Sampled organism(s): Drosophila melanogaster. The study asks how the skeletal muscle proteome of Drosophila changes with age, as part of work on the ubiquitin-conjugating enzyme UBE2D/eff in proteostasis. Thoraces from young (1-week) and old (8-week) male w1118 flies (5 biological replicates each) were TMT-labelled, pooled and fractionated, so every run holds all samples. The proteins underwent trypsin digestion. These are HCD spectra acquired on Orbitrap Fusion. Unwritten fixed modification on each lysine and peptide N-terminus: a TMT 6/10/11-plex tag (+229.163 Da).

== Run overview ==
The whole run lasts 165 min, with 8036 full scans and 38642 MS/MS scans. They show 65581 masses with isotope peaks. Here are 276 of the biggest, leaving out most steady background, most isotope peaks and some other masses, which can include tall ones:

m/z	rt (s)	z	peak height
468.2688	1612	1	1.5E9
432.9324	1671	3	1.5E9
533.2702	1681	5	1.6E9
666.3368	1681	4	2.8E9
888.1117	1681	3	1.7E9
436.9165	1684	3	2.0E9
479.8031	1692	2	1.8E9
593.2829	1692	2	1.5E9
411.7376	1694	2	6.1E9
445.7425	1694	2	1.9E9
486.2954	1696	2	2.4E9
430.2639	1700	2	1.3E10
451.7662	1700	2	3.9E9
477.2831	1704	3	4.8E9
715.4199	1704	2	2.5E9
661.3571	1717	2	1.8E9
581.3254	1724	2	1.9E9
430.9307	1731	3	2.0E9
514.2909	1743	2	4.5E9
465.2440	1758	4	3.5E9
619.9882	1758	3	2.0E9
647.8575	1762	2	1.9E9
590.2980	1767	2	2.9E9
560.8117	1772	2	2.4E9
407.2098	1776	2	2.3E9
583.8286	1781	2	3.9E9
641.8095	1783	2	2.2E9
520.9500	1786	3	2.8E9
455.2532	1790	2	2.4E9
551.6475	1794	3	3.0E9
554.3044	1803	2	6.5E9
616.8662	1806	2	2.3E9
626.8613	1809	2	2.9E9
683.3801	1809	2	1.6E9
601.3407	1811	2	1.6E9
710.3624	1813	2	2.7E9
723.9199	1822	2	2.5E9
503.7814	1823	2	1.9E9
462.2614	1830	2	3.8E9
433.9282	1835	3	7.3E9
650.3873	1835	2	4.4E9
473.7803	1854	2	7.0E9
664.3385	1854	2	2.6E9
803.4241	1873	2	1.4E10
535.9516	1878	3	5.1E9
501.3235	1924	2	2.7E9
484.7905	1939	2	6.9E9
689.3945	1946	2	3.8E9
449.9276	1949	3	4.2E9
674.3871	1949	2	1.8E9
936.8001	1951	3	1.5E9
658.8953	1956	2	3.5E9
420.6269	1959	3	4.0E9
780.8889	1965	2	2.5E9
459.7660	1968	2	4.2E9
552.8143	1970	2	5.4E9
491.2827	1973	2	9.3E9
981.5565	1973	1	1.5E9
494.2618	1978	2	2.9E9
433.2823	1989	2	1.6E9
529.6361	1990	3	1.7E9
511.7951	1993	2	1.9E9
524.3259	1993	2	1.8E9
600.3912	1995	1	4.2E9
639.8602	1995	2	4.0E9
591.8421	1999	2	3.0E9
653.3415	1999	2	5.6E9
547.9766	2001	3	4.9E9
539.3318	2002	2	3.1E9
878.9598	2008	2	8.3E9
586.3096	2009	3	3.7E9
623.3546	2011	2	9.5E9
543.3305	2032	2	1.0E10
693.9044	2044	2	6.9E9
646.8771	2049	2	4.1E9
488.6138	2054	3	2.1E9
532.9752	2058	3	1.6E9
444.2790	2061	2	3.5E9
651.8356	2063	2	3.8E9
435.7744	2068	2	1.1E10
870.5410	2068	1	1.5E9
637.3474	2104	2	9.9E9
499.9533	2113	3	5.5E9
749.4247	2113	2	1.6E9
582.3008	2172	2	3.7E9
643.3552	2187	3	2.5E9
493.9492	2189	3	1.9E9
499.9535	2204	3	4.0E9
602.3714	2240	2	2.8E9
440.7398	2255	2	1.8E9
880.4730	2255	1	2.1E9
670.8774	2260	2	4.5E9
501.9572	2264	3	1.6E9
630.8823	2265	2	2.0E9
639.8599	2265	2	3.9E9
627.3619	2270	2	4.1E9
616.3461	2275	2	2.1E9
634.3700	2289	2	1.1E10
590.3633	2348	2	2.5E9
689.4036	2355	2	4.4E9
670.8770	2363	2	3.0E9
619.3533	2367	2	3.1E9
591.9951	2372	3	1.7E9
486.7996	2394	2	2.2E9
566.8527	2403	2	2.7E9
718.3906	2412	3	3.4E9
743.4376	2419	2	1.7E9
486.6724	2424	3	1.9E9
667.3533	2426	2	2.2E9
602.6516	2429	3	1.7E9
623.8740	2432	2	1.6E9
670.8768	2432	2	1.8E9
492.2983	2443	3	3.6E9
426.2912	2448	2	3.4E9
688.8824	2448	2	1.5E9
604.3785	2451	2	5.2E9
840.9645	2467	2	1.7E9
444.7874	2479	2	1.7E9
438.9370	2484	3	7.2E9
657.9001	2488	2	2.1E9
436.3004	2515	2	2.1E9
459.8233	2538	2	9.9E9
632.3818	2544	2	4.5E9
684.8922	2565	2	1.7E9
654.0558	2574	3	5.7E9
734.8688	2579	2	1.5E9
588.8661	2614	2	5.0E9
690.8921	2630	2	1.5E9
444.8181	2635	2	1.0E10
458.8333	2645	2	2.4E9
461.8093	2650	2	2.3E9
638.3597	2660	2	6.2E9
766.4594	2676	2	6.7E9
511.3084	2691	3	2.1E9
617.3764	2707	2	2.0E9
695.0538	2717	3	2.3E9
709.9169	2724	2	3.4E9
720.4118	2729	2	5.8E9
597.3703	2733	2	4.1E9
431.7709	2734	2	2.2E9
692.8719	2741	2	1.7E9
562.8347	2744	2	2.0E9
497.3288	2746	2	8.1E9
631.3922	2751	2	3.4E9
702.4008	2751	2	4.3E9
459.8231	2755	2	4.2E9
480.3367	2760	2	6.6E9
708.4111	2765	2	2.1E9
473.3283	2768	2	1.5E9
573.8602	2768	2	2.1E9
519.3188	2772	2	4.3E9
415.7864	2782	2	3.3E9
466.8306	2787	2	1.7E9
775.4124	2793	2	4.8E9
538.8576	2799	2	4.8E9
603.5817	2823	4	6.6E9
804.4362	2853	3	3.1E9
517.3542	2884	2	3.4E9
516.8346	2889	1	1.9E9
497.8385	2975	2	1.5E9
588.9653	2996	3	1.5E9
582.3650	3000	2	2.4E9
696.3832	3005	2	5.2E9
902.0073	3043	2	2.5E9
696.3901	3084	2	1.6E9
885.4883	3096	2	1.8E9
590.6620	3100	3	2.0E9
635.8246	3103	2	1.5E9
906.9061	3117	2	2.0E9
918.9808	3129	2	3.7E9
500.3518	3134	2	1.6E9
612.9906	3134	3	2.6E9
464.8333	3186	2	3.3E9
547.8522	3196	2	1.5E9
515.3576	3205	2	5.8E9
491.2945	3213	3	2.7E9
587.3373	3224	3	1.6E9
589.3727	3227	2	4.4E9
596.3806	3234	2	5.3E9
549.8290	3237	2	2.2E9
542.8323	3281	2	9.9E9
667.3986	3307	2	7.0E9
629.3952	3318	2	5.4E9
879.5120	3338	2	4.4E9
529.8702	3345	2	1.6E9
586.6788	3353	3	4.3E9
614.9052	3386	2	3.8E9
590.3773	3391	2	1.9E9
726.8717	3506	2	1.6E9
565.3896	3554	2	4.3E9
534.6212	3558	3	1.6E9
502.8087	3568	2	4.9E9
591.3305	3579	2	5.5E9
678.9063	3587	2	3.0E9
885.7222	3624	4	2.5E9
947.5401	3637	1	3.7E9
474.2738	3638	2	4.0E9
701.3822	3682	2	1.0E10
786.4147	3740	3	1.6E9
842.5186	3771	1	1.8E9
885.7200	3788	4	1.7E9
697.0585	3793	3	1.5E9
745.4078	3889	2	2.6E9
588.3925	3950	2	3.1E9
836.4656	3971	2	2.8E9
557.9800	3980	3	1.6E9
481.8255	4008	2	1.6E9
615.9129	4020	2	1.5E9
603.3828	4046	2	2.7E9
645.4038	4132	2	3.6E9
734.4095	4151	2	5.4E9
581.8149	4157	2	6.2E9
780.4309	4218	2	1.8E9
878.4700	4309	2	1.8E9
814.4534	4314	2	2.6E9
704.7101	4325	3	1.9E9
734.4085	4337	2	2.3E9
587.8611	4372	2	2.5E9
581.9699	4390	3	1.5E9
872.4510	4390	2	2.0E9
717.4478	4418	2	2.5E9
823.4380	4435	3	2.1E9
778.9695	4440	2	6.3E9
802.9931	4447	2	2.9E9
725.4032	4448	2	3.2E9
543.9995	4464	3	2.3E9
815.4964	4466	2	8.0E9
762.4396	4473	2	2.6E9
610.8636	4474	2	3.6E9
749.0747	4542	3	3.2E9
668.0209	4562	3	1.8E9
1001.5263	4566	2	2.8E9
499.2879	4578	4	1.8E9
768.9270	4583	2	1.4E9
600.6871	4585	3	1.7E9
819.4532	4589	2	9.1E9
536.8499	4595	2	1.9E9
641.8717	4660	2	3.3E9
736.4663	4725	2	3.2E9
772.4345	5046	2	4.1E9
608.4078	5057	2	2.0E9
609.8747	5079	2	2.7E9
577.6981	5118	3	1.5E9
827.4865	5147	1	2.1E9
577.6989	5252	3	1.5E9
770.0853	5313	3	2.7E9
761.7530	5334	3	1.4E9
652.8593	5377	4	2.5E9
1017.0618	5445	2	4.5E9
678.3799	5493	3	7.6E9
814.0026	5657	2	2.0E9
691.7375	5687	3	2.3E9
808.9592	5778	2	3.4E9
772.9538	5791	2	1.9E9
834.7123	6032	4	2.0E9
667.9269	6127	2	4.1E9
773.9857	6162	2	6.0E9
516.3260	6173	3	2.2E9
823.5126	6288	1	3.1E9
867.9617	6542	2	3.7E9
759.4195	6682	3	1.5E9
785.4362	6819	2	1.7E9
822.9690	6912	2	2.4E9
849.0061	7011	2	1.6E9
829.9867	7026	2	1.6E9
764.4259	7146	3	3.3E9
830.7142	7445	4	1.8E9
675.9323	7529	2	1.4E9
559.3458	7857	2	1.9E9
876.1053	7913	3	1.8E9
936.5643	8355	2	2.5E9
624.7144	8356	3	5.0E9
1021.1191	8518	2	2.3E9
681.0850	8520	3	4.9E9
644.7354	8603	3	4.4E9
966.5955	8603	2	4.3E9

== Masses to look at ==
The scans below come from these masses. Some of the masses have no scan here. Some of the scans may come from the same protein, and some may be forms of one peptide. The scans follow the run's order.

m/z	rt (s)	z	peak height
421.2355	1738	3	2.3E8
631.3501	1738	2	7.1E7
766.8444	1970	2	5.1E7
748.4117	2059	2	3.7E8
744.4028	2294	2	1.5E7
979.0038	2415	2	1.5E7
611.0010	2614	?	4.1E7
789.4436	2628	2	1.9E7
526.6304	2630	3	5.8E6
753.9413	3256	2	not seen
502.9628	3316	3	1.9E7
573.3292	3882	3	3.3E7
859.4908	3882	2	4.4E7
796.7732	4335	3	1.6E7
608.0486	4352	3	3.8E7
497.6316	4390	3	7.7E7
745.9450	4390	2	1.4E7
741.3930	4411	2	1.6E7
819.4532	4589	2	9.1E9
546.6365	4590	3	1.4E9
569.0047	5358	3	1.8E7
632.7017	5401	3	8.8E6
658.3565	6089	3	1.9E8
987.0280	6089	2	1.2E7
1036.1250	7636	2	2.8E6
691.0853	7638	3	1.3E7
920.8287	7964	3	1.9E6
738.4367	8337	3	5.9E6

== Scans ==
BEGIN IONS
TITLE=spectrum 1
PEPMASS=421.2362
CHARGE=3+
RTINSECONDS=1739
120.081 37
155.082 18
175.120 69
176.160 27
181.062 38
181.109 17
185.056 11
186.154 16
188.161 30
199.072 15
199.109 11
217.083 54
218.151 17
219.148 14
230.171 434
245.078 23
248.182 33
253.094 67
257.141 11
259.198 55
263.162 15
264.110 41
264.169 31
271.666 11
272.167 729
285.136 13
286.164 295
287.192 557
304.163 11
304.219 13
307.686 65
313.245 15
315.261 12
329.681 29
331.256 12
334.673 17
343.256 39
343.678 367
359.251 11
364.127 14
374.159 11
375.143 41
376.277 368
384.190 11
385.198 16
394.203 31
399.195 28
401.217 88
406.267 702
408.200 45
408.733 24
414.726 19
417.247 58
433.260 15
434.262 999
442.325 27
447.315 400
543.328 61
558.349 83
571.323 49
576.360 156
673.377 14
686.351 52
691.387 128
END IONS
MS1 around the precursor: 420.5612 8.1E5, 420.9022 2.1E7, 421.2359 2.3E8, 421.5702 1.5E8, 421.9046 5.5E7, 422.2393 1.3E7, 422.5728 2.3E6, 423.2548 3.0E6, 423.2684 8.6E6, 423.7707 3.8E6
Best hit: GFHDEAK
Estimated probability: 99%
Alternatives: -
From: IP11040p (Dmel\CG18547, Q9VGF3)
Annotation: 376.277: y1 | 447.315: y2 | 576.360: y3 | 691.387: y4 | 414.726: y5 2+ | 287.192: b1 | 434.262: b2 | 571.323: b3 | 286.164: b3 2+ | 686.351: b4 | 343.678: b4 2+ | 408.200: b5 2+ | 359.251: y1-NH3 | 558.349: y3-H2O | 673.377: y4-H2O | 334.673: b4-H2O 2+ | 399.195: b5-H2O 2+ | 259.198: a1 | 406.267: a2 | 543.328: a3 | 217.083: DE-CO internal | 245.078: DE internal | 253.094: HD internal | 257.141: FH-CO internal | 285.136: FH internal | 120.081: F immonium | 230.171: cleaved tag

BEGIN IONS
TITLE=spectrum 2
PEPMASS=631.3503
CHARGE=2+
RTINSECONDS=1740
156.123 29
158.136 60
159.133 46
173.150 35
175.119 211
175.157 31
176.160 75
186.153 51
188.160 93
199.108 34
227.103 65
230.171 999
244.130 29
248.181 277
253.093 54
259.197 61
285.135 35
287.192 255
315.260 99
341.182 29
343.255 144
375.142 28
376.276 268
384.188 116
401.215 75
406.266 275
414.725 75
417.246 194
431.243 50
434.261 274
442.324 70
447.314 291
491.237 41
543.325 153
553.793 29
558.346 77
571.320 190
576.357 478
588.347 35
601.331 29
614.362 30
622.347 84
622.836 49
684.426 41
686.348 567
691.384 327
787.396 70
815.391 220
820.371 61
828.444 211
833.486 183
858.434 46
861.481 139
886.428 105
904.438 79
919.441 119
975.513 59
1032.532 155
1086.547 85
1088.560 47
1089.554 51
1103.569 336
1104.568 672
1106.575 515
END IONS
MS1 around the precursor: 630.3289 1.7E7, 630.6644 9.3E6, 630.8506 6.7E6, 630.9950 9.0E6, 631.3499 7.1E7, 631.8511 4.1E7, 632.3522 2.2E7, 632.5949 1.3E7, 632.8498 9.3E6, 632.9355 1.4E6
Same neutral mass as scan 1, in a different charge state and at about the same time. Recurring here: scan 1's b2, b3, b4, y1, y2, y3, y4 and y5 2+.
Best hit: GFHDEAK
Estimated probability: 99%
Alternatives: -
From: IP11040p (Dmel\CG18547, Q9VGF3)
Annotation: 376.276: y1 | 447.314: y2 | 576.357: y3 | 691.384: y4 | 828.444: y5 | 414.725: y5 2+ | 975.513: y6 | 287.192: b1 | 434.261: b2 | 571.320: b3 | 686.348: b4 | 815.391: b5 | 886.428: b6 | 558.346: y3-H2O | 259.197: a1 | 406.266: a2 | 543.325: a3 | 787.396: a5 | 858.434: a6 | 622.347: p-H2O 2+ | 622.836: p-NH3 2+ | 253.093: HD internal | 285.135: FH internal | 230.171: cleaved tag

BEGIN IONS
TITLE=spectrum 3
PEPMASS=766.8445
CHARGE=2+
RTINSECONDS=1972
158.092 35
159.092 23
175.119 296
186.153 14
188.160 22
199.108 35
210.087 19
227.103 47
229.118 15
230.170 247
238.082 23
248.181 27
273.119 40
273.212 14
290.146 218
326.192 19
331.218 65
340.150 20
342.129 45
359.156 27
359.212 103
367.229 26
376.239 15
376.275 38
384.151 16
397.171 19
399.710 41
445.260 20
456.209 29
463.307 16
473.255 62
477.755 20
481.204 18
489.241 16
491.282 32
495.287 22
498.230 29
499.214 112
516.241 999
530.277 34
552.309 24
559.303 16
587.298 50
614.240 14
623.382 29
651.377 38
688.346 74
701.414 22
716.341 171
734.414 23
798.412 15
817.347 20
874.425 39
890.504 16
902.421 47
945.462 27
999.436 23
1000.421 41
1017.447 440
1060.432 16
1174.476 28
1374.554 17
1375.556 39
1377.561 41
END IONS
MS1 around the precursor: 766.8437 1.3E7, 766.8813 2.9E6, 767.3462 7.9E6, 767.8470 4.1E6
Best hit: ENGGEWDPEDR
Estimated probability: 99%
Alternatives: -
From: Uncharacterized protein, isoform A (CT34848, Q9VZI4)
Annotation: 175.119: y1 | 290.146: y2 | 516.241: y4 | 817.347: y6 | 1060.432: y9 | 1174.476: y10 | 359.212: b1 | 473.255: b2 | 530.277: b3 | 587.298: b4 | 716.341: b5 | 902.421: b6 | 1017.447: b7 | 158.092: y1-NH3 | 273.119: y2-NH3 | 498.230: y4-H2O | 499.214: y4-NH3 | 614.240: y5-NH3 | 999.436: b7-H2O | 1000.421: b7-NH3 | 331.218: a1 | 445.260: a2 | 559.303: a4 | 688.346: a5 | 874.425: a6 | 199.108: PE-CO internal | 227.103: PE internal | 342.129: DPE internal | 159.092: W immonium | 230.170: cleaved tag

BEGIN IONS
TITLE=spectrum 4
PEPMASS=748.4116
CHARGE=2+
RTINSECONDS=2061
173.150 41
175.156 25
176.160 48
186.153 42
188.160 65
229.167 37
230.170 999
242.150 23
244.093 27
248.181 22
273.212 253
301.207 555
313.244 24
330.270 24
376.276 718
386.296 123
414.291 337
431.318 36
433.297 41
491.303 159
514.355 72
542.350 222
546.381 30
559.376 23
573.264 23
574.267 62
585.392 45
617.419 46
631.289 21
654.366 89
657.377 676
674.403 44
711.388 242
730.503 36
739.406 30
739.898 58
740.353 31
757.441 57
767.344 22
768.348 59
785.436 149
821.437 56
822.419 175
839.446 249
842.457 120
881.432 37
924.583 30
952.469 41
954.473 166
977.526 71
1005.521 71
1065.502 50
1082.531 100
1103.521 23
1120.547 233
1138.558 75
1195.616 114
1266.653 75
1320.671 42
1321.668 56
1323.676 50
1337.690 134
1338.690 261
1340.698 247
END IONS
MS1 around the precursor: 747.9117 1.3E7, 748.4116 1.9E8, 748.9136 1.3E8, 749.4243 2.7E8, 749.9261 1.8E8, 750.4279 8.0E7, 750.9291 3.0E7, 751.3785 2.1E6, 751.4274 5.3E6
Best hit: ALQDQGYDK
Estimated probability: 99%
Alternatives: -
From: Protein MEMO1 (dMEMO, Q9VG04)
Annotation: 376.276: y1 | 491.303: y2 | 654.366: y3 | 711.388: y4 | 839.446: y5 | 954.473: y6 | 1082.531: y7 | 1195.616: y8 | 301.207: b1 | 414.291: b2 | 542.350: b3 | 657.377: b4 | 785.436: b5 | 842.457: b6 | 1005.521: b7 | 1120.547: b8 | 821.437: y5-H2O | 822.419: y5-NH3 | 1065.502: y7-NH3 | 1103.521: b8-NH3 | 273.212: a1 | 386.296: a2 | 514.355: a3 | 757.441: a5 | 977.526: a7 | 739.406: p-H2O 2+ | 739.898: p-NH3 2+ | 242.150: LQ internal | 244.093: QD internal | 230.170: cleaved tag

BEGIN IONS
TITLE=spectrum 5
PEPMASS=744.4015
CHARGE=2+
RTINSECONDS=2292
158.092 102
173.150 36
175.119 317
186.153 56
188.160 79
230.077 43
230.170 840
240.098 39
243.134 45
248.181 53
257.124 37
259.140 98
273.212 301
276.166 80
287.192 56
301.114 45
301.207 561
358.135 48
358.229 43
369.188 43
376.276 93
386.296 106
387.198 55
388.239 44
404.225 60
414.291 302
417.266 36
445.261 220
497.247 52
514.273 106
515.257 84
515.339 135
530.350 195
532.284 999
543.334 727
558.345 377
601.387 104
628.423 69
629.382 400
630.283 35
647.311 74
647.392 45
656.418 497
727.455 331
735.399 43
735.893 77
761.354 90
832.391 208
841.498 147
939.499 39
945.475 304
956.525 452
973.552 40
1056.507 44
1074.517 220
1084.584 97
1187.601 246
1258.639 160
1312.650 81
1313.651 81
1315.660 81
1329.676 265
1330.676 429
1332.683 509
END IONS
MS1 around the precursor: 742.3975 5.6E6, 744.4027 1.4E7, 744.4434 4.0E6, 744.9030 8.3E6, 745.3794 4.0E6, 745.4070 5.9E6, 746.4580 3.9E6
Best hit: ALELANDQQTR
Estimated probability: 99%
Alternatives: -
From: Tetratricopeptide repeat protein 36 homolog (CG14105, Q9VU70)
Annotation: 175.119: y1 | 276.166: y2 | 404.225: y3 | 532.284: y4 | 647.311: y5 | 761.354: y6 | 832.391: y7 | 945.475: y8 | 1074.517: y9 | 1187.601: y10 | 301.207: b1 | 414.291: b2 | 543.334: b3 | 656.418: b4 | 727.455: b5 | 841.498: b6 | 956.525: b7 | 1084.584: b8 | 158.092: y1-NH3 | 259.140: y2-NH3 | 387.198: y3-NH3 | 514.273: y4-H2O | 515.257: y4-NH3 | 630.283: y5-NH3 | 1056.507: y9-H2O | 939.499: b7-NH3 | 273.212: a1 | 386.296: a2 | 515.339: a3 | 628.423: a4 | 735.399: p-H2O 2+ | 735.893: p-NH3 2+ | 230.077: ND internal | 243.134: LE internal | 257.124: QQ internal | 301.114: AND internal | 358.135: NDQ internal | 230.170: cleaved tag

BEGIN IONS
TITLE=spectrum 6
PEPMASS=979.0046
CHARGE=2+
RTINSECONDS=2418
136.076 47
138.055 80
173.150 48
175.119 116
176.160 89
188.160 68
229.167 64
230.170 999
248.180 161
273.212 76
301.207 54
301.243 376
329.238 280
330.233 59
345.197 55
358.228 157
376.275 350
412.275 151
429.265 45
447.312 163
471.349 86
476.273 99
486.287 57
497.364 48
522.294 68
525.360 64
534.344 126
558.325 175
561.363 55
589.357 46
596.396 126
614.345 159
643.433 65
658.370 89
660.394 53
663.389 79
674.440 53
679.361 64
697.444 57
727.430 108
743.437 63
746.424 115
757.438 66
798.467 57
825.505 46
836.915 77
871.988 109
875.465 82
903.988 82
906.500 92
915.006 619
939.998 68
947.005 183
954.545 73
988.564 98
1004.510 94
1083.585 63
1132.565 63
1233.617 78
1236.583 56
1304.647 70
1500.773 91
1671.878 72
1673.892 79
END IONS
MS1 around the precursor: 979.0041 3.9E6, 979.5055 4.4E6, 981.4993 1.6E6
Best hit: VM[Oxidation]IATQEEM[Oxidation]ESAK
Estimated probability: 99%
Alternatives: -
From: NADH dehydrogenase [ubiquinone] 1 beta subcomplex subunit 7 (ND-B18, Q9VXZ0)
Annotation: 376.275: y1 | 447.312: y2 | 534.344: y3 | 663.389: y4 | 329.238: b1 | 476.273: b2 | 589.357: b3 | 660.394: b4 | 746.424: y5-CH4SO | 875.465: y6-CH4SO | 1004.510: y7-CH4SO | 1132.565: y8-CH4SO | 1233.617: y9-CH4SO | 1304.647: y10-CH4SO | 412.275: b2-CH4SO | 525.360: b3-CH4SO | 596.396: b4-CH4SO | 697.444: b5-CH4SO | 743.437: b5-H2O | 825.505: b6-CH4SO | 954.545: b7-CH4SO | 1083.585: b8-CH4SO | 301.243: a1 | 561.363: a3 | 947.005: p-CH4SO 2+ | 230.170: cleaved tag

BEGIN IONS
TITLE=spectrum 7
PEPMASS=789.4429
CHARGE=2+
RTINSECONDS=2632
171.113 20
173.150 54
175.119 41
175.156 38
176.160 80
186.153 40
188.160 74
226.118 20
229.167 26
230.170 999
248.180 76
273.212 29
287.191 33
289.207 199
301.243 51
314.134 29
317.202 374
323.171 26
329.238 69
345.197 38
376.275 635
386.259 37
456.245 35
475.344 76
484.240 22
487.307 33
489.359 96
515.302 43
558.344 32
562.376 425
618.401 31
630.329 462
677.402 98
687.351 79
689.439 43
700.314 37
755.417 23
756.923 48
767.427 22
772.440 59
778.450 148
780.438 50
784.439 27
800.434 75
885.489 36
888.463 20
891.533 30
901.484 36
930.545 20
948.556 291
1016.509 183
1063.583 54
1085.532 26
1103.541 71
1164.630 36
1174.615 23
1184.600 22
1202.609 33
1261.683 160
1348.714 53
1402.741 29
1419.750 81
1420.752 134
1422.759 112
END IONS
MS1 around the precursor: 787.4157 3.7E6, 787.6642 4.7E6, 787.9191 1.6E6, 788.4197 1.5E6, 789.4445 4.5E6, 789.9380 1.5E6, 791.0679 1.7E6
Best hit: SPTDGLTDSVK
Estimated probability: 99%
Alternatives: -
From: LD30439p (Dmel\CG12608, Q9VXW3)
Annotation: 376.275: y1 | 475.344: y2 | 562.376: y3 | 677.402: y4 | 778.450: y5 | 891.533: y6 | 948.556: y7 | 1063.583: y8 | 1164.630: y9 | 1261.683: y10 | 317.202: b1 | 515.302: b3 | 630.329: b4 | 687.351: b5 | 800.434: b6 | 901.484: b7 | 1016.509: b8 | 1103.541: b9 | 1202.609: b10 | 930.545: y7-H2O | 1085.532: b9-H2O | 1184.600: b10-H2O | 289.207: a1 | 386.259: a2 | 487.307: a3 | 772.440: a6 | 1174.615: a10 | 780.438: p-H2O 2+ | 171.113: GL internal | 314.134: PTD internal | 484.240: PTDGL internal | 230.170: cleaved tag

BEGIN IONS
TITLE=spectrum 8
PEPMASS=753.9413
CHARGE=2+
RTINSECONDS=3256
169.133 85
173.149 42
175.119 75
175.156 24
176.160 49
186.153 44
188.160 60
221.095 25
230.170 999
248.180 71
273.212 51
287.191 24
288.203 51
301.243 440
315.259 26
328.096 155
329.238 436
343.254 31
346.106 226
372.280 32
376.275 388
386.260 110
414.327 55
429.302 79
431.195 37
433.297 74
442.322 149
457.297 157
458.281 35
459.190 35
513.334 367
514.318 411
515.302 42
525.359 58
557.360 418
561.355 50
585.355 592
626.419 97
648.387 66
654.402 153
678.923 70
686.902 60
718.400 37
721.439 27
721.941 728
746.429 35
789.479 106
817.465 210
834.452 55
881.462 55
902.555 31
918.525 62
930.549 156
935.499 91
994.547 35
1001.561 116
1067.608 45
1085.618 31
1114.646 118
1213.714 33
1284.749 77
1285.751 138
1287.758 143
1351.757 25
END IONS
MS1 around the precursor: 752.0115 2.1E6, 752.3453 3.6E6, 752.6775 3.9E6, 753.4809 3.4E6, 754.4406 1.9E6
Best hit: VLM[Oxidation]EYIHK
Estimated probability: 99%
Alternatives: -
From: Large ribosomal subunit protein eL19 (RpL19, P36241)
Annotation: 376.275: y1 | 513.334: y2 | 626.419: y3 | 789.479: y4 | 918.525: y5 | 329.238: b1 | 442.322: b2 | 718.400: b4 | 881.462: b5 | 994.547: b6 | 1001.561: y6-CH4SO | 1114.646: y7-CH4SO | 525.359: b3-CH4SO | 654.402: b4-CH4SO | 817.465: b5-CH4SO | 930.549: b6-CH4SO | 1067.608: b7-CH4SO | 301.243: a1 | 414.327: a2 | 721.941: p-CH4SO 2+ | 230.170: cleaved tag

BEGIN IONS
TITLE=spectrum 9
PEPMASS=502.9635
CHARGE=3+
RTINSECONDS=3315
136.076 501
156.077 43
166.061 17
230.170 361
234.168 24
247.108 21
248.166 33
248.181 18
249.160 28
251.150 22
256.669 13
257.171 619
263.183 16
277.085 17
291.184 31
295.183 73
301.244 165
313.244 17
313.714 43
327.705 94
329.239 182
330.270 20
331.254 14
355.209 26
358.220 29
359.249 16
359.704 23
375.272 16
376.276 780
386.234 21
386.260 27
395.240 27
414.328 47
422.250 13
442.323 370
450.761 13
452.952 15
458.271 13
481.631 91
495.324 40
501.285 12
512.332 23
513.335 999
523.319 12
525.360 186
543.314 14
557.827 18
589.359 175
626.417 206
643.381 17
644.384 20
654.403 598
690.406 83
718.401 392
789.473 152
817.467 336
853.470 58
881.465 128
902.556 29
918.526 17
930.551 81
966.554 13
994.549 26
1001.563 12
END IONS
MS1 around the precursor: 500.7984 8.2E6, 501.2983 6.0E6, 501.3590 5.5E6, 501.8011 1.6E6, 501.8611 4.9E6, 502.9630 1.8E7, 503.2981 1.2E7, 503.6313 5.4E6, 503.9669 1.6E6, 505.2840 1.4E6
The same neutral mass as scan 8, in a different charge state. Shared peaks include that scan's b2, b4, b5, b6, y1, y2, y3 and y5.
Best hit: VLM[Oxidation]EYIHK
Estimated probability: 99%
Alternatives: -
From: Large ribosomal subunit protein eL19 (RpL19, P36241)
Annotation: 376.276: y1 | 513.335: y2 | 257.171: y2 2+ | 626.417: y3 | 313.714: y3 2+ | 395.240: y4 2+ | 918.526: y5 | 329.239: b1 | 442.323: b2 | 589.359: b3 | 718.401: b4 | 881.465: b5 | 994.549: b6 | 359.249: y1-NH3 | 495.324: y2-H2O | 450.761: y5-H2O 2+ | 1001.563: y6-CH4SO | 525.360: b3-CH4SO | 654.403: b4-CH4SO | 817.467: b5-CH4SO | 930.551: b6-CH4SO | 301.244: a1 | 414.328: a2 | 690.406: a4 | 853.470: a5 | 966.554: a6 | 481.631: p-CH4SO 3+ | 251.150: IH internal | 277.085: M[Oxidation]E internal | 136.076: Y immonium | 230.170: cleaved tag

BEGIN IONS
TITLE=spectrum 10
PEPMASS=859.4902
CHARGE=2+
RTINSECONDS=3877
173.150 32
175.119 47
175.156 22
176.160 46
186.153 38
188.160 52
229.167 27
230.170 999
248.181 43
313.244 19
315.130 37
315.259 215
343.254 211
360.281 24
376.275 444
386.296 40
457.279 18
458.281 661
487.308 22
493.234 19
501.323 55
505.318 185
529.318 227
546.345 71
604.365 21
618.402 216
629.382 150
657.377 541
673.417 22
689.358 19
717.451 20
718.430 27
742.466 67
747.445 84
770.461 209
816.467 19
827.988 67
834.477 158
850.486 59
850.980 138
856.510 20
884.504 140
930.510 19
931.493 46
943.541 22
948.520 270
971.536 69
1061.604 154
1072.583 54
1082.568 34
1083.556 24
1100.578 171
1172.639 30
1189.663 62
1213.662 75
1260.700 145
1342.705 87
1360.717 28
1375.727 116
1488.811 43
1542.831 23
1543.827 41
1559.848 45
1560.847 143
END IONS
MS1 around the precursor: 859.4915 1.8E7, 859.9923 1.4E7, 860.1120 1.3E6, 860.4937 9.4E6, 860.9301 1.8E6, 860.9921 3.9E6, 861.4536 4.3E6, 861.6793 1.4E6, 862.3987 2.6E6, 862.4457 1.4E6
Best hit: IDAQINSELEK
Estimated probability: 99%
Alternatives: -
From: Protein MEMO1 (dMEMO, Q9VG04)
Annotation: 376.275: y1 | 505.318: y2 | 618.402: y3 | 747.445: y4 | 834.477: y5 | 948.520: y6 | 1061.604: y7 | 1189.663: y8 | 1260.700: y9 | 1375.727: y10 | 343.254: b1 | 458.281: b2 | 529.318: b3 | 657.377: b4 | 770.461: b5 | 884.504: b6 | 971.536: b7 | 1100.578: b8 | 1213.662: b9 | 1342.705: b10 | 487.308: y2-H2O | 816.467: y5-H2O | 930.510: y6-H2O | 931.493: y6-NH3 | 1172.639: y8-NH3 | 1082.568: b8-H2O | 1083.556: b8-NH3 | 315.259: a1 | 501.323: a3 | 629.382: a4 | 742.466: a5 | 856.510: a6 | 943.541: a7 | 1072.583: a8 | 850.486: p-H2O 2+ | 850.980: p-NH3 2+ | 315.130: DAQ internal | 230.170: cleaved tag

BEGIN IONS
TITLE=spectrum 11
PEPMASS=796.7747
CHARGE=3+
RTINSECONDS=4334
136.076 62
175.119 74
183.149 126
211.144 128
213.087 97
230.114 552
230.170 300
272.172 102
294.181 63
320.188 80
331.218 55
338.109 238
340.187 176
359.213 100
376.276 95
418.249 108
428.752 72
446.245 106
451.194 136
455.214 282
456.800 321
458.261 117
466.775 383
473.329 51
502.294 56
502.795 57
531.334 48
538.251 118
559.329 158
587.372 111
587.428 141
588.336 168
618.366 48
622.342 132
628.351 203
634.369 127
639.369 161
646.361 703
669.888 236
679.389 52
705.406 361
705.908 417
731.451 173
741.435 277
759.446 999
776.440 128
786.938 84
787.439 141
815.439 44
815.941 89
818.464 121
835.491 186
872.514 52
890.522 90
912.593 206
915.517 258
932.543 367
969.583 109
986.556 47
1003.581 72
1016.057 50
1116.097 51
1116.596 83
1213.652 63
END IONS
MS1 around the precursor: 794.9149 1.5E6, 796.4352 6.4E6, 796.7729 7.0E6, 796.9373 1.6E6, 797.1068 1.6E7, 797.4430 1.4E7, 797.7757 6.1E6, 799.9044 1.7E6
Best hit: ESLSIPLEDTAAPPVPNRPR
Estimated probability: 99%
Alternatives: -
From: Sponge, isoform E (spg, Q9VAS8)
Annotation: 175.119: y1 | 272.172: y2 | 639.369: y5 | 320.188: y5 2+ | 835.491: y7 | 418.249: y7 2+ | 932.543: y8 | 466.775: y8 2+ | 1003.581: y9 | 502.294: y9 2+ | 588.336: y11 2+ | 815.439: y15 2+ | 359.213: b1 | 446.245: b2 | 559.329: b3 | 646.361: b4 | 759.446: b5 | 969.583: b7 | 1213.652: b9 | 622.342: y5-NH3 | 818.464: y7-NH3 | 915.517: y8-NH3 | 458.261: y8-NH3 2+ | 986.556: y9-NH3 | 628.351: b4-H2O | 741.435: b5-H2O | 331.218: a1 | 531.334: a3 | 618.366: a4 | 731.451: a5 | 183.149: IP-CO internal | 211.144: IP internal | 294.181: PPV internal | 340.187: PLE internal | 455.214: PLED internal | 230.170: cleaved tag | 502.795: y9 2+ isotope

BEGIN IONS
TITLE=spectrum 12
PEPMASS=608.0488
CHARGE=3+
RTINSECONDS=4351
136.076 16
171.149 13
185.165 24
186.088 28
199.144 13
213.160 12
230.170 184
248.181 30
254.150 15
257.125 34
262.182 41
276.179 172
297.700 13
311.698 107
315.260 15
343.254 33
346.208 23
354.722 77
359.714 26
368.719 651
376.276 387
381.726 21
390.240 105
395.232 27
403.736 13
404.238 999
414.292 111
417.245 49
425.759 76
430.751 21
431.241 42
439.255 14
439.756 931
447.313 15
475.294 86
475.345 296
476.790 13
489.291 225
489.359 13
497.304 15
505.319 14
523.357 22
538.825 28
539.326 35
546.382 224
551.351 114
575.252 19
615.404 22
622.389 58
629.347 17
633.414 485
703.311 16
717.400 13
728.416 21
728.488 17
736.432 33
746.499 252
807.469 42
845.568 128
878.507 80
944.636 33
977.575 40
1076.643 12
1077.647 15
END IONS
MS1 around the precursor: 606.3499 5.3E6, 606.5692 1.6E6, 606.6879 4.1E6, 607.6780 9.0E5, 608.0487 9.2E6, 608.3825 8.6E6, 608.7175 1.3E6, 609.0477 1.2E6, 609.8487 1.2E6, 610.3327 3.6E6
Best hit: LAHANAAVVLSAVK
Estimated probability: 99%
Alternatives: -
From: AP complex subunit beta (AP-1-2beta, Q24253)
Annotation: 376.276: y1 | 475.345: y2 | 546.382: y3 | 633.414: y4 | 746.499: y5 | 845.568: y6 | 944.636: y7 | 343.254: b1 | 414.292: b2 | 551.351: b3 | 276.179: b3 2+ | 622.389: b4 | 311.698: b4 2+ | 736.432: b5 | 368.719: b5 2+ | 807.469: b6 | 404.238: b6 2+ | 878.507: b7 | 439.756: b7 2+ | 977.575: b8 | 489.291: b8 2+ | 1076.643: b9 | 538.825: b9 2+ | 615.404: y4-H2O | 728.488: y5-H2O | 359.714: b5-H2O 2+ | 395.232: b6-H2O 2+ | 430.751: b7-H2O 2+ | 431.241: b7-NH3 2+ | 315.260: a1 | 523.357: a3 | 171.149: VV-CO internal | 185.165: VL-CO internal | 186.088: AN internal | 199.144: VV internal | 213.160: VL internal | 257.125: ANA internal | 230.170: cleaved tag | 539.326: b9 2+ isotope | 1077.647: b9 isotope

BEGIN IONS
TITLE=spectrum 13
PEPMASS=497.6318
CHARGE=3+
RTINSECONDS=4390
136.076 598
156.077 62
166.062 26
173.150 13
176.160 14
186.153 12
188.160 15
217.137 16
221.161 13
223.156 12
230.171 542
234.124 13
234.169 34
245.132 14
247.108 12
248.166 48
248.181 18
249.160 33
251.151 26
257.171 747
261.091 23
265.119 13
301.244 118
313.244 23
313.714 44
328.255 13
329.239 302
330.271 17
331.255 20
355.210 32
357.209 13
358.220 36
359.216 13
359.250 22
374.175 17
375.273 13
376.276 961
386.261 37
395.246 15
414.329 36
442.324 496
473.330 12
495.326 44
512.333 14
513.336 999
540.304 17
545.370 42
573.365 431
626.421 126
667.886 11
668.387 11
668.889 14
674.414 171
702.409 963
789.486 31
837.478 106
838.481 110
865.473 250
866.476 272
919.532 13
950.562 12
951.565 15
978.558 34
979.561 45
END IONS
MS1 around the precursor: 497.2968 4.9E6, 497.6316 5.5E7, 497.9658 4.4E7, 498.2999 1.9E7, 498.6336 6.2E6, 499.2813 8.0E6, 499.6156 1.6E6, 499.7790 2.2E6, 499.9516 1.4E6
Compared with scan 8, this peptide measures about 15.99 Da lighter. Recurring here: scan 8's b1, b2, y1, y2, y3 and y4. Shifted by that mass: scan 8's b4 to 702.409, b5 to 865.473, b6 to 978.558.
Best hit: VLMEYIHK
Estimated probability: 99%
Alternatives: -
From: Large ribosomal subunit protein eL19 (RpL19, P36241)
Annotation: 376.276: y1 | 513.336: y2 | 257.171: y2 2+ | 626.421: y3 | 313.714: y3 2+ | 789.486: y4 | 395.246: y4 2+ | 329.239: b1 | 442.324: b2 | 573.365: b3 | 702.409: b4 | 865.473: b5 | 978.558: b6 | 359.250: y1-NH3 | 495.326: y2-H2O | 301.244: a1 | 414.329: a2 | 545.370: a3 | 674.414: a4 | 837.478: a5 | 950.562: a6 | 217.137: LM-CO internal | 223.156: IH-CO internal | 245.132: LM internal | 251.151: IH internal | 261.091: ME internal | 374.175: LME internal | 136.076: Y immonium | 230.171: cleaved tag | 838.481: a5 isotope | 866.476: b5 isotope

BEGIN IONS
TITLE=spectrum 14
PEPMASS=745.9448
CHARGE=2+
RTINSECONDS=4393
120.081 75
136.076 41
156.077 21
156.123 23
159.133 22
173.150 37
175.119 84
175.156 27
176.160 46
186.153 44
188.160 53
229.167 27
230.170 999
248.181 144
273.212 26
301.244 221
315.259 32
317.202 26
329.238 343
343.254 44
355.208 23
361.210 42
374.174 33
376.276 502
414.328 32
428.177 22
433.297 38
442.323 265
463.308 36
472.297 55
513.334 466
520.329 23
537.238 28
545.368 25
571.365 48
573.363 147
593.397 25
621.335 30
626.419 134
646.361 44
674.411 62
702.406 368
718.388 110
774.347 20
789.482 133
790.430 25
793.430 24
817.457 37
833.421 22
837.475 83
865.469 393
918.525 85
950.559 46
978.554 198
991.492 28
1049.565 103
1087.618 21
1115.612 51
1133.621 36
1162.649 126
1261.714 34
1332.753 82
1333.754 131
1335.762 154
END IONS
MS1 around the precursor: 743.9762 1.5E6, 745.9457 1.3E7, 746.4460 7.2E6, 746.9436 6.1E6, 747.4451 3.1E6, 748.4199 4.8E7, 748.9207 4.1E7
Same neutral mass as scan 13, in a different charge state and at about the same time. Shared peaks include scan 13's b3, b4, b5, b6, y1, y2, y3 and y4.
Best hit: VLMEYIHK
Estimated probability: 99%
Alternatives: -
From: Large ribosomal subunit protein eL19 (RpL19, P36241)
Annotation: 376.276: y1 | 513.334: y2 | 626.419: y3 | 789.482: y4 | 918.525: y5 | 1049.565: y6 | 1162.649: y7 | 329.238: b1 | 442.323: b2 | 573.363: b3 | 702.406: b4 | 865.469: b5 | 978.554: b6 | 1115.612: b7 | 301.244: a1 | 414.328: a2 | 545.368: a3 | 674.411: a4 | 837.475: a5 | 950.559: a6 | 1087.618: a7 | 374.174: LME internal | 537.238: LMEY internal | 136.076: Y immonium | 230.170: cleaved tag

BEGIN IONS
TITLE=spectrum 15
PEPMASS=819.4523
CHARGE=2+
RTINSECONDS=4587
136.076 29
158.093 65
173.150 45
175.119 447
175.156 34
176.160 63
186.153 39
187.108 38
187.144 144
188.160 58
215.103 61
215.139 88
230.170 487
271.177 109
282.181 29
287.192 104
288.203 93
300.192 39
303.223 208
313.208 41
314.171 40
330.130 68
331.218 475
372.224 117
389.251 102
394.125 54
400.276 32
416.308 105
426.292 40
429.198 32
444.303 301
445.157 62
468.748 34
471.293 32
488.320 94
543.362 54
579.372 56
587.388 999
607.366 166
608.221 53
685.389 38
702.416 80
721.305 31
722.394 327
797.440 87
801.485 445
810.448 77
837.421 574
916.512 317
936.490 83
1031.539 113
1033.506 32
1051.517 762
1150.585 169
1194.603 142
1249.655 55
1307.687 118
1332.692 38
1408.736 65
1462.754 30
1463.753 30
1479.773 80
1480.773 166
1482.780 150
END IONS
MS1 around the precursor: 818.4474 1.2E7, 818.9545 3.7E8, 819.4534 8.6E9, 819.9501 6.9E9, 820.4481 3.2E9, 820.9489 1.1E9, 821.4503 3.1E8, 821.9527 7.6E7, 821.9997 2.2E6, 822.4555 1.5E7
Best hit: TLYDDVDVVTIR
Estimated probability: 99%
Alternatives: -
From: Probable isocitrate dehydrogenase [NAD] subunit alpha, mitochondrial (Idh3a, Q9VWH4)
Annotation: 175.119: y1 | 288.203: y2 | 389.251: y3 | 488.320: y4 | 587.388: y5 | 702.416: y6 | 801.485: y7 | 916.512: y8 | 1031.539: y9 | 1194.603: y10 | 1307.687: y11 | 331.218: b1 | 444.303: b2 | 607.366: b3 | 722.394: b4 | 837.421: b5 | 936.490: b6 | 1051.517: b7 | 1150.585: b8 | 1249.655: b9 | 158.093: y1-NH3 | 271.177: y2-NH3 | 372.224: y3-NH3 | 471.293: y4-NH3 | 685.389: y6-NH3 | 426.292: b2-H2O | 1033.506: b7-H2O | 1332.692: b10-H2O | 303.223: a1 | 416.308: a2 | 579.372: a3 | 810.448: p-H2O 2+ | 187.108: DV-CO internal | 187.144: TI-CO internal | 215.103: DV internal | 215.139: TI internal | 282.181: VVT-H2O internal | 300.192: VVT internal | 314.171: VDV internal | 330.130: DDV internal | 394.125: YDD internal | 429.198: DVDV internal | 445.157: DDVD internal | 136.076: Y immonium | 230.170: cleaved tag

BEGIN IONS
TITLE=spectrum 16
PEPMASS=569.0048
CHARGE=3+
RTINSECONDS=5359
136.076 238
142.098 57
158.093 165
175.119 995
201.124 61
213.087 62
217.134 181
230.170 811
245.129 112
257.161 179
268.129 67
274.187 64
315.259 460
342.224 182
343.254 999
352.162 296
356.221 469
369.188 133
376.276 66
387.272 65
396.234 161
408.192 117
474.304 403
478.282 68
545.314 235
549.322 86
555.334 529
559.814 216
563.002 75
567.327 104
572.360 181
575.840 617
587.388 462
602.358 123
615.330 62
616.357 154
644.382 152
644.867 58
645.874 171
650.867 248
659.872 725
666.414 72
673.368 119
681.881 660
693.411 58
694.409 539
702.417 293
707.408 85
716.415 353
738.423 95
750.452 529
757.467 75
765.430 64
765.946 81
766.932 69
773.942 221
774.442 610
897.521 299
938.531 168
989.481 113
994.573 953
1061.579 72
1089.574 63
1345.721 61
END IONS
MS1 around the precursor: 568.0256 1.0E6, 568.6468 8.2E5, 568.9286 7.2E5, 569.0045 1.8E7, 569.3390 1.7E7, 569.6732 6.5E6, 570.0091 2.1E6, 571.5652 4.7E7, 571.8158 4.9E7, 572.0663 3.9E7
Best hit: IPDRPFYISLVR
Estimated probability: 99%
Alternatives: -
From: Microsomal triacylglycerol transfer protein (Mtp, Q9VIH3)
Annotation: 175.119: y1 | 274.187: y2 | 387.272: y3 | 474.304: y4 | 587.388: y5 | 750.452: y6 | 897.521: y7 | 994.573: y8 | 575.840: y9 2+ | 681.881: y11 2+ | 343.254: b1 | 555.334: b3 | 356.221: b4 2+ | 478.282: b6 2+ | 559.814: b7 2+ | 616.357: b8 2+ | 659.872: b9 2+ | 716.415: b10 2+ | 765.946: b11 2+ | 158.093: y1-NH3 | 257.161: y2-NH3 | 567.327: y9-NH3 2+ | 1345.721: y11-NH3 | 673.368: y11-NH3 2+ | 694.409: b4-NH3 | 396.234: b5-NH3 2+ | 938.531: b6-NH3 | 650.867: b9-H2O 2+ | 707.408: b10-H2O 2+ | 315.259: a1 | 563.002: p-H2O 3+ | 201.124: IS internal | 213.087: PD internal | 217.134: PF-CO internal | 245.129: PF internal | 369.188: PDR internal | 408.192: PFY internal | 136.076: Y immonium | 230.170: cleaved tag

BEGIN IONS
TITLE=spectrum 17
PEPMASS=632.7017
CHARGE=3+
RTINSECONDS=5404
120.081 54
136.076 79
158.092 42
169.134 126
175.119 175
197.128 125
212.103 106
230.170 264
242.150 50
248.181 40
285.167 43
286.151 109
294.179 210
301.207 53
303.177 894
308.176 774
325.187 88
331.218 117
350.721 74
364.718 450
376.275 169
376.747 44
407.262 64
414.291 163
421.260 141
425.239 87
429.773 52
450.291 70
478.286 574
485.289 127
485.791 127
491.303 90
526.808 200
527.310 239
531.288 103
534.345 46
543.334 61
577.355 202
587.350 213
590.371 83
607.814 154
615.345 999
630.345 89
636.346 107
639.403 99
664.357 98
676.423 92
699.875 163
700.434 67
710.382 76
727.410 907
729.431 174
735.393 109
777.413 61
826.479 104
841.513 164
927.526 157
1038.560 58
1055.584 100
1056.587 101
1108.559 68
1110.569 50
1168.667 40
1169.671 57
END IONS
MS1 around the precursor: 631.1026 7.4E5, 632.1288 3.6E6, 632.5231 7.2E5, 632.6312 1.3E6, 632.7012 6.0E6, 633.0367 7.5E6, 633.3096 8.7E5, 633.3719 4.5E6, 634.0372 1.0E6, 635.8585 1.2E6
Best hit: TFHLLQTVPVLDQR
Estimated probability: 99%
Alternatives: -
From: Protein mahjong (mahj, Q9W2F2)
Annotation: 175.119: y1 | 303.177: y2 | 531.288: y4 | 727.410: y6 | 826.479: y7 | 927.526: y8 | 1055.584: y9 | 1168.667: y10 | 331.218: b1 | 478.286: b2 | 615.345: b3 | 308.176: b3 2+ | 364.718: b4 2+ | 841.513: b5 | 421.260: b5 2+ | 485.289: b6 2+ | 158.092: y1-NH3 | 285.167: y2-H2O | 286.151: y2-NH3 | 710.382: y6-NH3 | 1038.560: y9-NH3 | 526.808: b7-H2O 2+ | 450.291: a2 | 587.350: a3 | 169.134: VP-CO internal | 197.128: VP internal | 242.150: LQ internal | 425.239: PVLD internal | 120.081: F immonium | 230.170: cleaved tag | 485.791: b6 2+ isotope | 527.310: b7-H2O 2+ isotope | 1056.587: y9 isotope | 1169.671: y10 isotope

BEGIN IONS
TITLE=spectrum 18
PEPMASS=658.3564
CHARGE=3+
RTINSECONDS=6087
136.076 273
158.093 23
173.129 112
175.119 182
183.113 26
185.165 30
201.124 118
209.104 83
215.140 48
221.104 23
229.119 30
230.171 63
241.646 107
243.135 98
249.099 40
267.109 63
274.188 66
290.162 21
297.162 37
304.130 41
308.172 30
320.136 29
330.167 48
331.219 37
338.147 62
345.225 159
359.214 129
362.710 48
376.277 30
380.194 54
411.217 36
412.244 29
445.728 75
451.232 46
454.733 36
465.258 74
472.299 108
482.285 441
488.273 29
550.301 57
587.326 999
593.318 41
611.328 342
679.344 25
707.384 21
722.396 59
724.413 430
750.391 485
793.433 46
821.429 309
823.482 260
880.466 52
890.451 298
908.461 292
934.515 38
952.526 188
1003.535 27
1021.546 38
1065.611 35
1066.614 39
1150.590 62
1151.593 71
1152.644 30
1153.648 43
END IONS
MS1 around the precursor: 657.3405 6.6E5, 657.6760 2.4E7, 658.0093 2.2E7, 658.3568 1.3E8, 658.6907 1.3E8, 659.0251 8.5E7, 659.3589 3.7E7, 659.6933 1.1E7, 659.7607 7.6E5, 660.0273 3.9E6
Best hit: ELDYASLEVLEHAVR
Estimated probability: 99%
Alternatives: -
From: Uncharacterized protein, isoform A (CT34848, Q9VZI4)
Annotation: 175.119: y1 | 274.188: y2 | 345.225: y3 | 482.285: y4 | 241.646: y4 2+ | 611.328: y5 | 724.413: y6 | 362.710: y6 2+ | 823.482: y7 | 412.244: y7 2+ | 952.526: y8 | 1065.611: y9 | 1152.644: y10 | 359.214: b1 | 472.299: b2 | 587.326: b3 | 750.391: b4 | 821.429: b5 | 908.461: b6 | 1021.546: b7 | 1150.590: b8 | 158.093: y1-NH3 | 465.258: y4-NH3 | 593.318: y5-H2O | 297.162: y5-H2O 2+ | 707.384: y6-NH3 | 934.515: y8-H2O | 890.451: b6-H2O | 1003.535: b7-H2O | 331.219: a1 | 722.396: a4 | 793.433: a5 | 880.466: a6 | 173.129: SL-CO internal | 183.113: SL-H2O internal | 201.124: SL internal | 209.104: HA internal | 215.140: LE-CO internal | 229.119: LD internal | 243.135: LE internal | 249.099: EH-H2O internal | 267.109: EH internal | 308.172: HAV internal | 320.136: EHA-H2O internal | 330.167: SLE internal | 338.147: EHA internal | 380.194: LEH internal | 451.232: LEHA internal | 136.076: Y immonium | 230.171: cleaved tag | 1066.614: y9 isotope | 1151.593: b8 isotope

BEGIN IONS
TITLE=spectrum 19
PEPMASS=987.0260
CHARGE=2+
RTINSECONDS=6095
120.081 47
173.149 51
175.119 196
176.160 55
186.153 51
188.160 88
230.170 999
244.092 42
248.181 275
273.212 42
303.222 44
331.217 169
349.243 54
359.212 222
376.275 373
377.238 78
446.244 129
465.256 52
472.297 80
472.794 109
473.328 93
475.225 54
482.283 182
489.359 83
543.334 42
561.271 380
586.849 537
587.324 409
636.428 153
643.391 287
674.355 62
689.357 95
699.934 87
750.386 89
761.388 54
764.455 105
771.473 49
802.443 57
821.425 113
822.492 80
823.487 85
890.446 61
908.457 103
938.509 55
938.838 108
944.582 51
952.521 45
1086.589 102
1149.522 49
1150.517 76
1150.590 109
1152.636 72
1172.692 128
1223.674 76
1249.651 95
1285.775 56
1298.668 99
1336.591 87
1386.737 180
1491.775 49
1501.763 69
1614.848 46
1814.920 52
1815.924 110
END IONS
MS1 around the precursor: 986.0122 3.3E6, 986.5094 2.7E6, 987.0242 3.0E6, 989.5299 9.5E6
The same neutral mass as scan 18, at another charge and at about the same time. Recurring here: scan 18's b4, b5, b6, b8, y1, y4, y8 and y10.
Best hit: ELDYASLEVLEHAVR
Estimated probability: 90%
Alternatives: -
From: Uncharacterized protein, isoform A (CT34848, Q9VZI4)
Annotation: 175.119: y1 | 482.283: y4 | 952.521: y8 | 1152.636: y10 | 1223.674: y11 | 1386.737: y12 | 1501.763: y13 | 1614.848: y14 | 359.212: b1 | 472.297: b2 | 587.324: b3 | 750.386: b4 | 821.425: b5 | 908.457: b6 | 1150.590: b8 | 1249.651: b9 | 1491.775: b11 | 465.256: y4-NH3 | 890.446: b6-H2O | 331.217: a1 | 230.170: cleaved tag
Further peaks fit a co-eluting peptide: TDDISSWDADFLK/2 at m/z 986.01, with 376.275: y1 | 446.244: b2 | 489.359: y2 | 561.271: b3 | 636.428: y3 | 674.355: b4 | 761.388: b5 | 822.492: y5 | 1149.522: b8

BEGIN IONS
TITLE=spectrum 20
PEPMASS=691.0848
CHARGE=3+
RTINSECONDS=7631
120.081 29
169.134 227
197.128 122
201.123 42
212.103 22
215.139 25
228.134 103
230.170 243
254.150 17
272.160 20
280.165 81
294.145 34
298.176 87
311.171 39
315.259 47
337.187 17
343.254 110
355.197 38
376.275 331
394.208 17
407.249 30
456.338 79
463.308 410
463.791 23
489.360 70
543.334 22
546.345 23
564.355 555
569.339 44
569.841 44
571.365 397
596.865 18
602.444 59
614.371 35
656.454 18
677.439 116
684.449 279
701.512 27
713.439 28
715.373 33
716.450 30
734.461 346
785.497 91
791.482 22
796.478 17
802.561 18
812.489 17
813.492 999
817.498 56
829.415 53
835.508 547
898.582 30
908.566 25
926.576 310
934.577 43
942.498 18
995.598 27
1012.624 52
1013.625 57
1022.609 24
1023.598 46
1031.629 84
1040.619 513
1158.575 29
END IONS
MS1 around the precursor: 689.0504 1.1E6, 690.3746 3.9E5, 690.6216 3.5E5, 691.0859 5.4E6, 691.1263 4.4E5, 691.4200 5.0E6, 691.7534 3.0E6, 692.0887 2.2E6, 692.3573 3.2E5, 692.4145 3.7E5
Best hit: IIDLEINPVTGLTSK
Estimated probability: 99%
Alternatives: -
From: Cytochrome c oxidase subunit 4 (COX4, Q9VIQ8)
Annotation: 376.275: y1 | 463.308: y2 | 564.355: y3 | 677.439: y4 | 734.461: y5 | 835.508: y6 | 934.577: y7 | 1031.629: y8 | 343.254: b1 | 456.338: b2 | 571.365: b3 | 684.449: b4 | 813.492: b5 | 926.576: b6 | 1040.619: b7 | 546.345: y3-H2O | 716.450: y5-H2O | 817.498: y6-H2O | 1013.625: y8-H2O | 908.566: b6-H2O | 1022.609: b7-H2O | 1023.598: b7-NH3 | 315.259: a1 | 656.454: a4 | 785.497: a5 | 898.582: a6 | 1012.624: a7 | 169.134: PV-CO internal | 197.128: PV internal | 201.123: VT internal | 212.103: NP internal | 215.139: LT internal | 228.134: IN internal | 254.150: TGL-H2O internal | 272.160: TGL internal | 280.165: PVT-H2O internal | 298.176: PVT internal | 311.171: NPV internal | 355.197: PVTG internal | 230.170: cleaved tag

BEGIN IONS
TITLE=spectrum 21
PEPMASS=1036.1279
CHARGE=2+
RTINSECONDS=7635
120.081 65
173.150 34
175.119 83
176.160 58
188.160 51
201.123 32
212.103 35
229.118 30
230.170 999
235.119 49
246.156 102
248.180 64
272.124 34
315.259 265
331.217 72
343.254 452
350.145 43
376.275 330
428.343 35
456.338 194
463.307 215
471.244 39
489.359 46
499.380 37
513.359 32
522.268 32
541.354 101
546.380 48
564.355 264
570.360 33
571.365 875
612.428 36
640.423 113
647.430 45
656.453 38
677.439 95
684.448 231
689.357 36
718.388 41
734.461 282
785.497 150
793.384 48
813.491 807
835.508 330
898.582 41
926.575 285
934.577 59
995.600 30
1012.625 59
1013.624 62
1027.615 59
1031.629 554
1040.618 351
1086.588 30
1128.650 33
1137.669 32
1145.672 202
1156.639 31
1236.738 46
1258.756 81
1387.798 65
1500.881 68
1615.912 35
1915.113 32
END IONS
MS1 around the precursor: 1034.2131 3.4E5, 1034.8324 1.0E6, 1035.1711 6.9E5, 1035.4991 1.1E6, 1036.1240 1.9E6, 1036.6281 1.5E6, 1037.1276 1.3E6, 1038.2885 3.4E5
Same neutral mass as scan 20, at another charge and at about the same time. Shared peaks include that scan's y1, y2, y3, y4, y5, y6, y7 and y8.
Best hit: IIDLEINPVTGLTSK
Estimated probability: 99%
Alternatives: -
From: Cytochrome c oxidase subunit 4 (COX4, Q9VIQ8)
Annotation: 376.275: y1 | 463.307: y2 | 564.355: y3 | 677.439: y4 | 734.461: y5 | 835.508: y6 | 934.577: y7 | 1031.629: y8 | 1145.672: y9 | 1258.756: y10 | 1387.798: y11 | 1500.881: y12 | 1615.912: y13 | 343.254: b1 | 456.338: b2 | 571.365: b3 | 684.448: b4 | 813.491: b5 | 926.575: b6 | 1040.618: b7 | 1137.669: b8 | 1236.738: b9 | 1013.624: y8-H2O | 1128.650: y9-NH3 | 315.259: a1 | 428.343: a2 | 656.453: a4 | 785.497: a5 | 898.582: a6 | 1012.625: a7 | 1027.615: p-NH3 2+ | 201.123: VT internal | 212.103: NP internal | 229.118: ID internal | 471.244: IDLE internal | 230.170: cleaved tag

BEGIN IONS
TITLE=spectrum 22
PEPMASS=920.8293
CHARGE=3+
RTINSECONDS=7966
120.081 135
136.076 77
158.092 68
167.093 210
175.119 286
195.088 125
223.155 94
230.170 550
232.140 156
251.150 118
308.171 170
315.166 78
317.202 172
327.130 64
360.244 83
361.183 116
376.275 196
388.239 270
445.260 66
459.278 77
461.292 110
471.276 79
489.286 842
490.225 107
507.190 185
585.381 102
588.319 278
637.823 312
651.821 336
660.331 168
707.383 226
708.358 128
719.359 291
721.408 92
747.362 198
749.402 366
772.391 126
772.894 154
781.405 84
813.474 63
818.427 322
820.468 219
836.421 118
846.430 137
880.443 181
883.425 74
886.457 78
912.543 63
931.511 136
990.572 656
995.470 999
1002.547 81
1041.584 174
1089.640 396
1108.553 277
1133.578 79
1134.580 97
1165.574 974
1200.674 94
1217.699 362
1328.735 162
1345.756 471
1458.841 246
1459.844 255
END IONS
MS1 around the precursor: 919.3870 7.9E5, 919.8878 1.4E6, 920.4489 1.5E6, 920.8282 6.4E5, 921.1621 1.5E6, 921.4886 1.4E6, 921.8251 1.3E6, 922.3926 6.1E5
Best hit: SATPYMDLGHLQQVAVISNLFAR
Estimated probability: 99%
Alternatives: -
From: Nuclear pore complex protein Nup205 (Nup205, Q8IQV9)
Annotation: 175.119: y1 | 707.383: y6 | 820.468: y7 | 990.572: y9 | 1089.640: y10 | 1217.699: y11 | 1345.756: y12 | 1458.841: y13 | 317.202: b1 | 388.239: b2 | 489.286: b3 | 749.402: b5 | 880.443: b6 | 995.470: b7 | 1108.553: b8 | 1165.574: b9 | 651.821: b10 2+ | 708.358: b11 2+ | 772.391: b12 2+ | 836.421: b13 2+ | 158.092: y1-NH3 | 1200.674: y11-NH3 | 1328.735: y12-NH3 | 721.408: y13-NH3 2+ | 471.276: b3-H2O | 360.244: a2 | 461.292: a3 | 167.093: GH-CO internal | 195.088: GH internal | 223.155: HL-CO internal | 251.150: HL internal | 308.171: LGH internal | 315.166: ISN internal | 507.190: PYMD internal | 120.081: F immonium | 136.076: Y immonium | 230.170: cleaved tag | 772.894: b12 2+ isotope | 1459.844: y13 isotope

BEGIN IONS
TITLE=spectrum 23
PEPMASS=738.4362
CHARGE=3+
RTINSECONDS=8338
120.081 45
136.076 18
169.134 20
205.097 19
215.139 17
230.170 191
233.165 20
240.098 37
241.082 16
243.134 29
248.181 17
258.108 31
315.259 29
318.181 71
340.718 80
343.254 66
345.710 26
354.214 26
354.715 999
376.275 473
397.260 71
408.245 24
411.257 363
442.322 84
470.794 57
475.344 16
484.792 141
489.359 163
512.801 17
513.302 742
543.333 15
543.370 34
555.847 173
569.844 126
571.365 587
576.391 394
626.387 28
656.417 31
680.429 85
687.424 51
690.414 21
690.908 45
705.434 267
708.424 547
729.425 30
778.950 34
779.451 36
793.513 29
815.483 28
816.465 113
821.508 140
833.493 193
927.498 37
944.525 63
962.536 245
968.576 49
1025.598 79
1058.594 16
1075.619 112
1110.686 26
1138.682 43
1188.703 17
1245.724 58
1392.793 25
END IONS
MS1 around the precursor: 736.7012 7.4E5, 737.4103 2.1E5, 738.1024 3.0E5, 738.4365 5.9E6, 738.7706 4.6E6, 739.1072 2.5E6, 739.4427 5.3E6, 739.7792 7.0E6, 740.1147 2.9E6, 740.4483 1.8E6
Best hit: IVEHLFGLLEQESIK
Estimated probability: 99%
Alternatives: -
From: Microsomal triacylglycerol transfer protein (Mtp, Q9VIH3)
Annotation: 376.275: y1 | 489.359: y2 | 576.391: y3 | 705.434: y4 | 833.493: y5 | 962.536: y6 | 1075.619: y7 | 1188.703: y8 | 1245.724: y9 | 1392.793: y10 | 343.254: b1 | 442.322: b2 | 571.365: b3 | 708.424: b4 | 354.715: b4 2+ | 821.508: b5 | 411.257: b5 2+ | 968.576: b6 | 484.792: b6 2+ | 1025.598: b7 | 513.302: b7 2+ | 1138.682: b8 | 569.844: b8 2+ | 626.387: b9 2+ | 690.908: b10 2+ | 687.424: y4-H2O | 815.483: y5-H2O | 816.465: y5-NH3 | 408.245: y5-H2O 2+ | 944.525: y6-H2O | 1058.594: y7-NH3 | 690.414: b4-H2O | 345.710: b4-H2O 2+ | 315.259: a1 | 543.370: a3 | 680.429: a4 | 793.513: a5 | 1110.686: a8 | 205.097: FG internal | 215.139: LE-CO internal | 240.098: EQ-H2O internal | 243.134: LE internal | 258.108: EQ internal | 318.181: LFG internal | 120.081: F immonium | 230.170: cleaved tag

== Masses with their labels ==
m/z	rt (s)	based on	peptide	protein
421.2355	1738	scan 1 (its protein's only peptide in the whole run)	GFHDEAK	IP11040p (Q9VGF3) (rests on one peptide)
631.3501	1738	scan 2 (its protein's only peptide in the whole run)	GFHDEAK	IP11040p (Q9VGF3) (rests on one peptide)
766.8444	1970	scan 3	ENGGEWDPEDR	Uncharacterized protein, isoform A (Q9VZI4)
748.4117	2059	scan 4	ALQDQGYDK	dMEMO
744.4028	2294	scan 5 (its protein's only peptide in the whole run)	ALELANDQQTR	CG14105 (rests on one peptide)
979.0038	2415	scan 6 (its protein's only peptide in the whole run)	VM[Oxidation]IATQEEM[Oxidation]ESAK	ND-B18 (rests on one peptide)
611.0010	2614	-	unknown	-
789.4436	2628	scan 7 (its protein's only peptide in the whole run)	SPTDGLTDSVK	LD30439p (Q9VXW3) (rests on one peptide)
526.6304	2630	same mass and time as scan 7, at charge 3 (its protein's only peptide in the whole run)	SPTDGLTDSVK	LD30439p (Q9VXW3) (rests on one peptide)
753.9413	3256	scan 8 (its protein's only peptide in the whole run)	VLM[Oxidation]EYIHK	RpL19 (rests on one peptide)
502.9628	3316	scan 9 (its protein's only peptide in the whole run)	VLM[Oxidation]EYIHK	RpL19 (rests on one peptide)
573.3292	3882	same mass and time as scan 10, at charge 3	IDAQINSELEK	dMEMO
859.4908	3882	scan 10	IDAQINSELEK	dMEMO
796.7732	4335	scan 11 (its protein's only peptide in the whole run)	ESLSIPLEDTAAPPVPNRPR	spg (rests on one peptide)
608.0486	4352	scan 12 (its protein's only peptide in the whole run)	LAHANAAVVLSAVK	AP-1-2beta (rests on one peptide)
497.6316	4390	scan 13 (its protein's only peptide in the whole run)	VLMEYIHK	RpL19 (rests on one peptide)
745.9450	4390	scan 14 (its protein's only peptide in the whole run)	VLMEYIHK	RpL19 (rests on one peptide)
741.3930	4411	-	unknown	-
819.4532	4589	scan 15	TLYDDVDVVTIR	Idh3a
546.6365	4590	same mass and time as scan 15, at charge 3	TLYDDVDVVTIR	Idh3a
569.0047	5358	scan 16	IPDRPFYISLVR	Mtp
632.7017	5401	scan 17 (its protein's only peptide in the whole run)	TFHLLQTVPVLDQR	mahj (rests on one peptide)
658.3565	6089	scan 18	ELDYASLEVLEHAVR	Uncharacterized protein, isoform A (Q9VZI4)
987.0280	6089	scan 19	ELDYASLEVLEHAVR	Uncharacterized protein, isoform A (Q9VZI4)
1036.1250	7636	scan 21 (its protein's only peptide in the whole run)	IIDLEINPVTGLTSK	COX4 (rests on one peptide)
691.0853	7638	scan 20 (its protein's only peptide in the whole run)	IIDLEINPVTGLTSK	COX4 (rests on one peptide)
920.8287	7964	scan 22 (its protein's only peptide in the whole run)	SATPYMDLGHLQQVAVISNLFAR	Nup205 (rests on one peptide)
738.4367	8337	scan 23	IVEHLFGLLEQESIK	Mtp

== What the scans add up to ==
- Scans 3, 18 and 19: 2 peptides of Uncharacterized protein, isoform A (CT34848, Q9VZI4). These scans cover residues 372-382 and 431-445 of its 454 residues.
- Scans 4 and 10: 2 peptides of Protein MEMO1 (dMEMO, Q9VG04). These scans cover residues 101-111 and 254-262 of its 295 residues.
- Scans 16 and 23: 2 peptides of Microsomal triacylglycerol transfer protein (Mtp, Q9VIH3). These scans cover residues 101-112 and 395-409 of its 886 residues.